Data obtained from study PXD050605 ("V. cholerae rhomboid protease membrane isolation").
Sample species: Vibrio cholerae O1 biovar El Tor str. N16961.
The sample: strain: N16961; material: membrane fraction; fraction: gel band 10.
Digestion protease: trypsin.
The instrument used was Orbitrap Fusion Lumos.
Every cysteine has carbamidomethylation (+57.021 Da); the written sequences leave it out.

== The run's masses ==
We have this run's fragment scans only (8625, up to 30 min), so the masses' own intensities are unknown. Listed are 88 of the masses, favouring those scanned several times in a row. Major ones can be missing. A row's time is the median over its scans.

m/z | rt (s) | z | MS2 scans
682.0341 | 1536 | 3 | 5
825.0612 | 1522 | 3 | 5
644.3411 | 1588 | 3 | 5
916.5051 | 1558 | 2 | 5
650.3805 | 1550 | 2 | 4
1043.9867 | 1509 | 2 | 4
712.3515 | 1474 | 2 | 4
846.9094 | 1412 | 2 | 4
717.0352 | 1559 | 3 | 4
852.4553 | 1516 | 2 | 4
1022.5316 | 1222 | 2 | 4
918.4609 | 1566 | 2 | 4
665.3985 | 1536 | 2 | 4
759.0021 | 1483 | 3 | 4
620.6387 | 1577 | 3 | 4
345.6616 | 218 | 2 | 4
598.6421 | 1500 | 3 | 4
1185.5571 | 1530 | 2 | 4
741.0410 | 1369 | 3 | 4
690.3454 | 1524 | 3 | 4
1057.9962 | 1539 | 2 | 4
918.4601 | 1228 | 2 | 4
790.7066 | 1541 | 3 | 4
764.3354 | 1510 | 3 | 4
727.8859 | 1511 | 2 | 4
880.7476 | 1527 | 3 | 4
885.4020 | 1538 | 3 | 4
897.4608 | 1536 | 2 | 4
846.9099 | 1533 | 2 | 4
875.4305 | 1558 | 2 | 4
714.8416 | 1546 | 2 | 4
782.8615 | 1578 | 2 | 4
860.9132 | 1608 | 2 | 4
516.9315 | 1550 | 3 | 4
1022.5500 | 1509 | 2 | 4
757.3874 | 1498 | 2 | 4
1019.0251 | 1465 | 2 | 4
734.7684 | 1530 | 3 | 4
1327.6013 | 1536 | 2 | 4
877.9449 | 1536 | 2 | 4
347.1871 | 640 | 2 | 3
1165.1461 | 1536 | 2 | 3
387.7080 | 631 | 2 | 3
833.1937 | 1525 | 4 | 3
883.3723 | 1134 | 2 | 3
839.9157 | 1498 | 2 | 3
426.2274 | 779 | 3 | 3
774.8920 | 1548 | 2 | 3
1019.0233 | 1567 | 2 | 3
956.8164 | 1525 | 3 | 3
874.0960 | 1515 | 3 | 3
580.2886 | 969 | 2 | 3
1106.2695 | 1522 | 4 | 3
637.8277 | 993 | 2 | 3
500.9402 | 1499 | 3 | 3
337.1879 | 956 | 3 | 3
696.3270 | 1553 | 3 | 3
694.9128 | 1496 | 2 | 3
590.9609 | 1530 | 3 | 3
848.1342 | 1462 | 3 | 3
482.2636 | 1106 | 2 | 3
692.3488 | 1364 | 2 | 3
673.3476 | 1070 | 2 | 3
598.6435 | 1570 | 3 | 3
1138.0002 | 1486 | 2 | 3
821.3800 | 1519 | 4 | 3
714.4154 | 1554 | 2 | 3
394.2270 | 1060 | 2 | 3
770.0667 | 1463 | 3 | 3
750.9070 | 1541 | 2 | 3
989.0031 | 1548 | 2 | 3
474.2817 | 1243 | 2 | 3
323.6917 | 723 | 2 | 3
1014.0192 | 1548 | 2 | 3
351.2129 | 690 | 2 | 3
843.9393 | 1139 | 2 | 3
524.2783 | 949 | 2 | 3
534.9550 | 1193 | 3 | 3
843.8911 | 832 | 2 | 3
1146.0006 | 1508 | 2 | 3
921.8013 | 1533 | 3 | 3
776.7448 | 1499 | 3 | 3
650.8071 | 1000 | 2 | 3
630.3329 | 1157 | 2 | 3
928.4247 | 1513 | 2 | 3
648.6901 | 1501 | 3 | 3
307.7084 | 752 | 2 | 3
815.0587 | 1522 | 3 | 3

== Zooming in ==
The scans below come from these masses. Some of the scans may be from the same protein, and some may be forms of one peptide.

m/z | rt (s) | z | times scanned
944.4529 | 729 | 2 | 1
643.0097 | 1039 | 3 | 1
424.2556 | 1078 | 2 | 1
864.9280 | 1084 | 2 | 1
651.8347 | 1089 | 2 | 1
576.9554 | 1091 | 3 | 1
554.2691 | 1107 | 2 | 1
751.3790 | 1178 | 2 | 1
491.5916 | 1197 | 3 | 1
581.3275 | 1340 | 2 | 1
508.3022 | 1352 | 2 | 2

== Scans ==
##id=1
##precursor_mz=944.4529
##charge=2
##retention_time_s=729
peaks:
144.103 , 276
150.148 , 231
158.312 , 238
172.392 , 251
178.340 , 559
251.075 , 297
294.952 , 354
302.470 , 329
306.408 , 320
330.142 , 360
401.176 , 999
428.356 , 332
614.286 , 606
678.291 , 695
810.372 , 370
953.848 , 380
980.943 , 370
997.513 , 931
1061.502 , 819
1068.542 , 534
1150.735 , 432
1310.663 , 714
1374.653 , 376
Assignments: 678.29 (y6), 1061.50 (y10), 1374.65 (y13 +NQA), 330.14 (b3 +SNQ), 401.18 (b4 +A), 997.51 (y10-CH4SO), 1068.54 (y11-CH4SO), 810.37 (b8-NH3)
Peptide: SNQAINQAPSAKPSGM[Oxidation]DR
Match confidence: fairly confident
Not ruled out: none in contention

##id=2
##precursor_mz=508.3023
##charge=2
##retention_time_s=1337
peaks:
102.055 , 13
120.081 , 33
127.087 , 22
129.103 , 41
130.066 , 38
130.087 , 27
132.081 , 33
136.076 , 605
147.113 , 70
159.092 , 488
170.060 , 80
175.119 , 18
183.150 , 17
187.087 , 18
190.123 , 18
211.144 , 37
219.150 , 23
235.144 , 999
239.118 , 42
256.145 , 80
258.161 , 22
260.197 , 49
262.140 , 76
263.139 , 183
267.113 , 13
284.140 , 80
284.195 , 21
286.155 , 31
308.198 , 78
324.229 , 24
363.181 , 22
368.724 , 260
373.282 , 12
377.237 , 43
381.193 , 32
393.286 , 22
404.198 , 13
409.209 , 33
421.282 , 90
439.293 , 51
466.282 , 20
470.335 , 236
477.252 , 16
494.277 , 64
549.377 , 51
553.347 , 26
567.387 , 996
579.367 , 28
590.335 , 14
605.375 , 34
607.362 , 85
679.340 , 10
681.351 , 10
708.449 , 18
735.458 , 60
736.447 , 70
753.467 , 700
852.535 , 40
Assignments: 147.11 (y1 +K), 260.20 (y2 +I), 373.28 (y3 +I), 470.34 (y4 +P), 567.39 (y5 +P), 284.20 (y5(2+)), 753.47 (y6 +W), 377.24 (y6(2+)), 852.54 (y7 +V), 263.14 (b2 +YV), 129.10 (y1-H2O), 130.09 (y1-NH3), 736.45 (y6-NH3), 368.72 (y6-NH3(2+)), 235.14 (a2), 183.15 (int(PI-CO)), 211.14 (int(PI)), 256.15 (int(WP-CO)), 258.16 (int(VW-CO)), 284.14 (int(WP)), 286.16 (int(VW)), 308.20 (int(PPI)), 324.23 (int(PII)), 381.19 (int(WPP)), 421.28 (int(PPII)), 494.28 (int(WPPI)), 136.08 (imm(Y)), 159.09 (imm(W))
Peptide: YVWPPIIK
Match confidence: confident
Not ruled out: none in contention

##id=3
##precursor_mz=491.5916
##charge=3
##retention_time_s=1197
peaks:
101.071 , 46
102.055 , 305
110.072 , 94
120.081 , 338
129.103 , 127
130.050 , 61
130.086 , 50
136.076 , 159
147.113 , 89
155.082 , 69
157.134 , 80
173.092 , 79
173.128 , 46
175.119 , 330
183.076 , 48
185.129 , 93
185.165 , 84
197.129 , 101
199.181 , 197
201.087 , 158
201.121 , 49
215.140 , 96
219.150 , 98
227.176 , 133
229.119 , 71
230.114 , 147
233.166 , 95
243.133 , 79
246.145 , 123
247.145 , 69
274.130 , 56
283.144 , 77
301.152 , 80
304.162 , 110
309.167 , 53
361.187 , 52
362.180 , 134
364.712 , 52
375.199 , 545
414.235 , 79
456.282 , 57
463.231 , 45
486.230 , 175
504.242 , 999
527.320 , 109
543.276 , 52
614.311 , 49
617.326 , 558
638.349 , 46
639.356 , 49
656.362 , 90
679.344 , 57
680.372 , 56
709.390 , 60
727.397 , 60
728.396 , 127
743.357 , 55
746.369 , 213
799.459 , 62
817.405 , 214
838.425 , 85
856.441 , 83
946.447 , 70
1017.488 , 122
Assignments: 175.12 (y1 +R), 304.16 (y2 +E), 375.20 (y3 +A), 504.24 (y4 +E), 617.33 (y5 +I), 309.17 (y5(2+)), 746.37 (y6 +E), 817.41 (y7 +A), 946.45 (y8 +E), 1017.49 (y9 +A), 227.18 (b2 +IL), 456.28 (b4 +TQ), 527.32 (b5 +A), 656.36 (b6 +E), 727.40 (b7 +A), 856.44 (b8 +E), 486.23 (y4-H2O), 638.35 (b6-H2O), 709.39 (b7-H2O), 838.43 (b8-H2O), 199.18 (a2), 173.09 (int(AE-CO)), 183.08 (int(AE-H2O)), 197.13 (int(LT-H2O)), 201.09 (int(AE)), 215.14 (int(LT)), 230.11 (int(TQ)), 243.13 (int(EI)), 301.15 (int(TQA)), 414.24 (int(LTQA)), 101.07 (imm(Q)), 102.06 (imm(E))
Peptide: ILTQAEAEIEAER
Match confidence: confident
Not ruled out: none in contention

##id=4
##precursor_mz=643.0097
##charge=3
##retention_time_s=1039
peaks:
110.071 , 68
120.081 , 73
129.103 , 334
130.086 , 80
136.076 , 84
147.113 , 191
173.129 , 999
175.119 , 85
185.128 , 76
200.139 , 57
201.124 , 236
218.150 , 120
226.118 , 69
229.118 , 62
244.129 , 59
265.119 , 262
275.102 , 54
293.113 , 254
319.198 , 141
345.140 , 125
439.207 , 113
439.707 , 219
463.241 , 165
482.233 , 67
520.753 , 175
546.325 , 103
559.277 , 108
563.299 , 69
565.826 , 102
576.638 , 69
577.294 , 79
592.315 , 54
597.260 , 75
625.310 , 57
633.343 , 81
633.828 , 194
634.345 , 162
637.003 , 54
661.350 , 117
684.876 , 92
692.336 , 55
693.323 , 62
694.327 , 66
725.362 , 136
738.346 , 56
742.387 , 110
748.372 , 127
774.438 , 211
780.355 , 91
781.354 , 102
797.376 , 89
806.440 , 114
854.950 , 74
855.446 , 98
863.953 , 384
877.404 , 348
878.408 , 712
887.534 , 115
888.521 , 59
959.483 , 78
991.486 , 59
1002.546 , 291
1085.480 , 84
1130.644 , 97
Assignments: 147.11 (y1 +K), 218.15 (y2 +A), 319.20 (y3 +T), 546.33 (y5 +NI), 661.35 (y6 +D), 774.44 (y7 +L), 1002.55 (y9 +DI), 1130.64 (y10 +K), 565.83 (y10(2+)), 634.35 (y11(2+) +H), 684.88 (y12(2+) +T), 742.39 (y13(2+) +D), 806.44 (y14(2+) +K), 863.95 (y15(2+) +D), 201.12 (b2 +SI), 559.28 (b5 +DKD), 797.38 (b7 +TH), 463.24 (b8(2+) +K), 520.75 (b9(2+) +D), 577.29 (b10(2+) +I), 748.37 (b13(2+) +LDN), 855.45 (b15(2+) +IT), 129.10 (y1-H2O), 130.09 (y1-NH3), 200.14 (y2-H2O), 854.95 (y15-H2O(2+)), 780.36 (b7-NH3), 173.13 (a2), 637.00 (precursor-H2O(3+)), 229.12 (int(ID)), 244.13 (int(DK)), 482.23 (int(KDTH)), 110.07 (imm(H))
Peptide: SIDKDTHKDILDNITAK
Match confidence: confident
Not ruled out: none in contention

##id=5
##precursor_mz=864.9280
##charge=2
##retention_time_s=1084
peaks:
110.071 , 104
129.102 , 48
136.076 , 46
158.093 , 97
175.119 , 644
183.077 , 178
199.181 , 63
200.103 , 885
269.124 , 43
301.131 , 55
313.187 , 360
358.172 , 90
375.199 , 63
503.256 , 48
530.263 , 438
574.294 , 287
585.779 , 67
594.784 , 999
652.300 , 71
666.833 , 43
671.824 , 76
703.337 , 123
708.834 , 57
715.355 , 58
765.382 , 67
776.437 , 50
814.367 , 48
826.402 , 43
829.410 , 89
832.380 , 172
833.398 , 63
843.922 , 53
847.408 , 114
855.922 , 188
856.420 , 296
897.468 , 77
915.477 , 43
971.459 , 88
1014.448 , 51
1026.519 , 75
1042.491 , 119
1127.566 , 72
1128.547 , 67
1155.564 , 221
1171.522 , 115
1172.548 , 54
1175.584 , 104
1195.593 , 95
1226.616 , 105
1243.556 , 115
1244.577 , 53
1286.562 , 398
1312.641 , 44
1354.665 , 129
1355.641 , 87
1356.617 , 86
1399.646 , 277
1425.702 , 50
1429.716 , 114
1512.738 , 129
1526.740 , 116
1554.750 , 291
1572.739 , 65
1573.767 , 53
Assignments: 175.12 (y1 +R), 375.20 (y3 +AE), 503.26 (y4 +Q), 574.29 (y5 +A), 703.34 (y6 +E), 832.38 (y7 +E), 530.26 (y9(2+) +AR), 594.78 (y10(2+) +E), 652.30 (y11(2+) +D), 708.83 (y12(2+) +I), 765.38 (y13(2+) +I), 829.41 (y14(2+) +Q), 200.10 (b2 +AQ), 313.19 (b3 +I), 1026.52 (b9), 1155.56 (b10 +E), 1354.67 (b12 +AQ), 1425.70 (b13 +A), 1554.75 (b14 +E), 158.09 (y1-NH3), 358.17 (y3-NH3), 814.37 (y7-H2O), 971.46 (y8-NH3), 1042.49 (y9-NH3), 585.78 (y10-H2O(2+)), 1286.56 (y11-NH3), 1399.65 (y12-NH3), 1512.74 (y13-NH3), 183.08 (b2-NH3), 1127.57 (a10), 1526.74 (a14), 855.92 (precursor-H2O(2+)), 856.42 (precursor-NH3(2+))
Peptide: AQIIDEAREEAQAER
Match confidence: confident
Not ruled out: none in contention

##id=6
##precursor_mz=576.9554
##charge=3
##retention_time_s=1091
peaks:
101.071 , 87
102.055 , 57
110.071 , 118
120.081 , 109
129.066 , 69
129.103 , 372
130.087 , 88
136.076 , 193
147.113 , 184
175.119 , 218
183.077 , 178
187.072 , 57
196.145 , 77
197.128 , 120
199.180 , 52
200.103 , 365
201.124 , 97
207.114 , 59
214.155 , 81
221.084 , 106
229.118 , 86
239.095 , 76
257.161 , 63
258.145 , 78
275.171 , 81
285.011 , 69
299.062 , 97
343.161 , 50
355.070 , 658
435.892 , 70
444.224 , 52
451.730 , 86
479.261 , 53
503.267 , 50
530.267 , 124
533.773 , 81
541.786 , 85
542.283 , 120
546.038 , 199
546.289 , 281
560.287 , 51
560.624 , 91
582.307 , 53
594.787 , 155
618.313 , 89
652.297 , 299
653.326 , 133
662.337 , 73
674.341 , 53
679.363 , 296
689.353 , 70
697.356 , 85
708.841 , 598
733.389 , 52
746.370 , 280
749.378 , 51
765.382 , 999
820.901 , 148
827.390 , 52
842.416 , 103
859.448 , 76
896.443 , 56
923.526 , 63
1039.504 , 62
Same neutral mass as scan 5, in a different charge state and at about the same time. Recurring here: that scan's b2, y1, y9(2+), y10(2+), y11(2+), y12(2+) and y13(2+).
Assignments: 175.12 (y1 +R), 530.27 (y9(2+)), 594.79 (y10(2+) +E), 652.30 (y11(2+) +D), 708.84 (y12(2+) +I), 765.38 (y13(2+) +I), 200.10 (b2 +AQ), 820.90 (y14-NH3(2+)), 183.08 (b2-NH3), 101.07 (imm(Q)), 102.06 (imm(E))
Peptide: AQIIDEAREEAQAER
Match confidence: confident
Not ruled out: none in contention

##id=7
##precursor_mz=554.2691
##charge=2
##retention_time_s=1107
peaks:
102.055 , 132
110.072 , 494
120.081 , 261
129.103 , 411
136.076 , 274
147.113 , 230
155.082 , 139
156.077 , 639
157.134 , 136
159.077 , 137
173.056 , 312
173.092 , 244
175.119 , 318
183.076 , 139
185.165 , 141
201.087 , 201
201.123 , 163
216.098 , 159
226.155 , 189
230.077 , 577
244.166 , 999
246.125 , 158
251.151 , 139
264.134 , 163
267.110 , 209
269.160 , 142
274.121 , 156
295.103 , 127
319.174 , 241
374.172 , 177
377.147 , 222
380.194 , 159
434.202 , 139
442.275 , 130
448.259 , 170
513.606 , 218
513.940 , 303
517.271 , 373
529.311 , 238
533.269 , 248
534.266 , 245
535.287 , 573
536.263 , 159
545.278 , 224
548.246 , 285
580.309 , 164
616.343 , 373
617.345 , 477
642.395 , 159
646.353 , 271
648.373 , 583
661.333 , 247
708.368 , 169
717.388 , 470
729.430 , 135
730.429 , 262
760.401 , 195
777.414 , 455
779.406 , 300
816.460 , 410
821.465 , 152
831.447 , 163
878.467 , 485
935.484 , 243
Assignments: 147.11 (y1 +K), 244.17 (y2 +P), 448.26 (y4 +GF), 535.29 (y5 +S), 648.37 (y6 +L), 777.41 (y7 +E), 878.47 (y8 +T), 935.48 (y9 +G), 173.06 (b2 +GN[Deamidated]), 230.08 (b3 +G), 129.10 (y1-H2O), 226.16 (y2-H2O), 102.06 (imm(E)), 120.08 (imm(F))
Peptide: GN[Deamidated]GTELSGFPK
Match confidence: confident
Not ruled out: none in contention

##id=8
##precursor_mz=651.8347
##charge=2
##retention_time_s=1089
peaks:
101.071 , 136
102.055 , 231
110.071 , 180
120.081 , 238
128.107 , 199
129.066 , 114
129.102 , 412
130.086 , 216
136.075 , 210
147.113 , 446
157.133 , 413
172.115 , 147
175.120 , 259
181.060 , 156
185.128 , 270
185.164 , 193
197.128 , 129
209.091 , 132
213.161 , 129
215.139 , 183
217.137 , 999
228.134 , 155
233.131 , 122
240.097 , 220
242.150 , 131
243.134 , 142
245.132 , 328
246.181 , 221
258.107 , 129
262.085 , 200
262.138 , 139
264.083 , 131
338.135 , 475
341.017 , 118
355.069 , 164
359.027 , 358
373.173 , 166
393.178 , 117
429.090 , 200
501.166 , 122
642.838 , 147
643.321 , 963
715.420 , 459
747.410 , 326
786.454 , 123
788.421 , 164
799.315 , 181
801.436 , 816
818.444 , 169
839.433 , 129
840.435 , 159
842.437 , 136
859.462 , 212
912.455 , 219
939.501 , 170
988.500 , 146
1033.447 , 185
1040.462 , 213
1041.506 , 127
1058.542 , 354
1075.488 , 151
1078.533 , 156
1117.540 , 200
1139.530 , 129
Assignments: 147.11 (y1 +K), 801.44 (y7), 1058.54 (y9 +EQ), 245.13 (b2 +MI), 129.10 (y1-H2O), 130.09 (y1-NH3), 912.46 (y8-NH3), 1041.51 (y9-NH3), 1139.53 (b10-NH3), 217.14 (a2), 642.84 (precursor-H2O(2+)), 643.32 (precursor-NH3(2+)), 101.07 (imm(Q)), 102.06 (imm(E))
Peptide: MIEQPELSVEK
Match confidence: leaning
Not ruled out: none in contention

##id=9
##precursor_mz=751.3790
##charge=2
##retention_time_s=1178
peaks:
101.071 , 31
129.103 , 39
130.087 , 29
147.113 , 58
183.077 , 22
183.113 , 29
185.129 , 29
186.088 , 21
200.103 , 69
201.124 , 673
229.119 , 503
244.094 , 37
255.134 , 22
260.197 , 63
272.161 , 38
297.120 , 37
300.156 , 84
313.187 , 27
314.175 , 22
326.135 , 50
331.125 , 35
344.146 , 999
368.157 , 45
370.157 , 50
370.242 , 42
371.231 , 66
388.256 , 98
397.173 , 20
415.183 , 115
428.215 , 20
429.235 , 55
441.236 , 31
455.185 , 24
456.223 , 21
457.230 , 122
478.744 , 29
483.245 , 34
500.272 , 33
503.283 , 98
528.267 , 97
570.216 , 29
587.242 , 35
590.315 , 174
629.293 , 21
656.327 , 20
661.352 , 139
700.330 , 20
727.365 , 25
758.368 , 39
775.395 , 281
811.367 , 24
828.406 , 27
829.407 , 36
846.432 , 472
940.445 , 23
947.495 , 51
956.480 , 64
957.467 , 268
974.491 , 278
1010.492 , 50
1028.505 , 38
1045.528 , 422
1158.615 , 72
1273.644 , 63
Assignments: 147.11 (y1 +K), 260.20 (y2 +L), 388.26 (y3 +Q), 503.28 (y4 +D), 590.32 (y5 +S), 661.35 (y6 +A), 775.40 (y7 +N), 846.43 (y8 +A), 974.49 (y9 +Q), 1045.53 (y10 +A), 1158.62 (y11 +L), 1273.64 (y12 +D), 229.12 (b2 +DL), 344.15 (b3 +D), 457.23 (b4 +L), 528.27 (b5 +A), 656.33 (b6 +Q), 727.37 (b7 +A), 129.10 (y1-H2O), 130.09 (y1-NH3), 371.23 (y3-NH3), 758.37 (y7-NH3), 829.41 (y8-NH3), 956.48 (y9-H2O), 957.47 (y9-NH3), 478.74 (y9-H2O(2+)), 1028.51 (y10-NH3), 326.14 (b3-H2O), 201.12 (a2), 429.24 (a4), 500.27 (a5), 185.13 (int(LA)), 186.09 (int(AN)), 200.10 (int(AQ)), 244.09 (int(DQ)), 300.16 (int(DLA)), 313.19 (int(LAQ)), 331.13 (int(SDQ)), 428.22 (int(DLAQ)), 101.07 (imm(Q))
Peptide: DLDLAQANASDQLK
Match confidence: confident
Not ruled out: none in contention

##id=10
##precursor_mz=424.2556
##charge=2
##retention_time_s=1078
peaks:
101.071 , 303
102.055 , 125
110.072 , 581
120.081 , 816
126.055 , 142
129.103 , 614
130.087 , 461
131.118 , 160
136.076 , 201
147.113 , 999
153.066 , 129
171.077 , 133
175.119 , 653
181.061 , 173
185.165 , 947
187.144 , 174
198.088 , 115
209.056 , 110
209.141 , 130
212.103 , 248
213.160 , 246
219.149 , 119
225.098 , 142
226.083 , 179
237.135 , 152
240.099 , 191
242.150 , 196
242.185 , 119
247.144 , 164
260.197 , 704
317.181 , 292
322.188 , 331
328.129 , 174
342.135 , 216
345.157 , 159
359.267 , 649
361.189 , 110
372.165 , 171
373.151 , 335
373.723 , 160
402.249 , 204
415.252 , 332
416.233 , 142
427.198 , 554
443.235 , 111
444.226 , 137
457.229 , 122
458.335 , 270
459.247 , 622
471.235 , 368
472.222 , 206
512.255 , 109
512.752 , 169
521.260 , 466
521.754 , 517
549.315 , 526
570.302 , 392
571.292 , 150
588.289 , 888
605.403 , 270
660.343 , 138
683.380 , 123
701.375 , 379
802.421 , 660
Assignments: 147.11 (y1 +K), 260.20 (y2 +L), 359.27 (y3 +V), 458.34 (y4 +V), 605.40 (y5 +F), 129.10 (y1-H2O), 130.09 (y1-NH3), 242.19 (y2-H2O), 225.10 (b2-H2O), 226.08 (b2-NH3), 372.17 (b3-H2O), 373.15 (b3-NH3), 471.24 (b4-H2O), 472.22 (b4-NH3), 570.30 (b5-H2O), 571.29 (b5-NH3), 101.07 (a1), 415.25 (precursor-H2O(2+)), 361.19 (int(NFV)), 120.08 (imm(F))
Peptide: QNFVVLK
Match confidence: confident
Not ruled out: none in contention
Looks chimeric with: VLQETIEHFR [z=3] - 175.12 (y1), 213.16 (b2), 322.19 (y2), 459.25 (y3), 588.29 (y4), 701.38 (y5), 802.42 (y6)

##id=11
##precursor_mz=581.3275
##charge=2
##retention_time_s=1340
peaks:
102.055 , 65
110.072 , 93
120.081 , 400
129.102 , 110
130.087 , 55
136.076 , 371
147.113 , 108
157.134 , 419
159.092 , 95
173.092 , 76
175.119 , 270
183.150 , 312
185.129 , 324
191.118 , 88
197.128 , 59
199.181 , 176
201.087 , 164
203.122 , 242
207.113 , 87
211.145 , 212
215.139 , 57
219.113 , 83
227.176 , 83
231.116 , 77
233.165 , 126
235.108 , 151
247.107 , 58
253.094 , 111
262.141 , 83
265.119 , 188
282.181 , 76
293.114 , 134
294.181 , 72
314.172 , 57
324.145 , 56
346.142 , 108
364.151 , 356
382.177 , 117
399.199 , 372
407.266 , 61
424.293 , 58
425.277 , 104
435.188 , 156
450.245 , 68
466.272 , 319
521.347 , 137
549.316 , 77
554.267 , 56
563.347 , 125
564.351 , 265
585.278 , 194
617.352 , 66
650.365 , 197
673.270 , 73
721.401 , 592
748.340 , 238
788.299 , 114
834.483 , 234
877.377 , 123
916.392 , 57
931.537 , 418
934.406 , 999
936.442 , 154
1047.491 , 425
Assignments: 175.12 (y1 +R), 450.25 (y3 +FQ), 549.32 (y4 +V), 650.37 (y5 +T), 721.40 (y6 +A), 834.48 (y7 +L), 931.54 (y8 +P), 466.27 (y8(2+)), 231.12 (b2 +MV), 203.12 (a2), 282.18 (int(PLA)), 120.08 (imm(F))
Peptide: MVPLATVFQR
Match confidence: confident
Not ruled out: none in contention

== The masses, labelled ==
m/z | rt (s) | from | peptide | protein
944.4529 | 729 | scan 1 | SNQAINQAPSAKPSGM[Oxidation]DR | Aminobenzoyl-glutamate transport protein (Q9KTN8)
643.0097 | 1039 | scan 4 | SIDKDTHKDILDNITAK | atpF
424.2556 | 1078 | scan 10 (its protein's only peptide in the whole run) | QNFVVLK | fbpC (rests on one peptide)
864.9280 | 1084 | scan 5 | AQIIDEAREEAQAER | atpF
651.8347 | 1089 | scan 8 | MIEQPELSVEK (uncertain) | murG, if the peptide is right
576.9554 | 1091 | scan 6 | AQIIDEAREEAQAER | atpF
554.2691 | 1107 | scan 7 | GN[Deamidated]GTELSGFPK | Cytochrome c4 (Q9KVM9)
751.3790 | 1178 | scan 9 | DLDLAQANASDQLK | atpF
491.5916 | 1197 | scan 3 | ILTQAEAEIEAER | atpF
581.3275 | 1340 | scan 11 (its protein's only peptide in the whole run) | MVPLATVFQR | Chemotaxis protein CheA (Q9KS63) (rests on one peptide)
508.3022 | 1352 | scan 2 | YVWPPIIK | atpF

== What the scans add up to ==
- Scans 2, 3, 4, 5, 6 and 9: 5 peptides of ATP synthase subunit b (atpF, Q9KNH1). These scans cover residues 24-31, 53-66, 84-98, 101-113 and 139-155 of its 156 residues.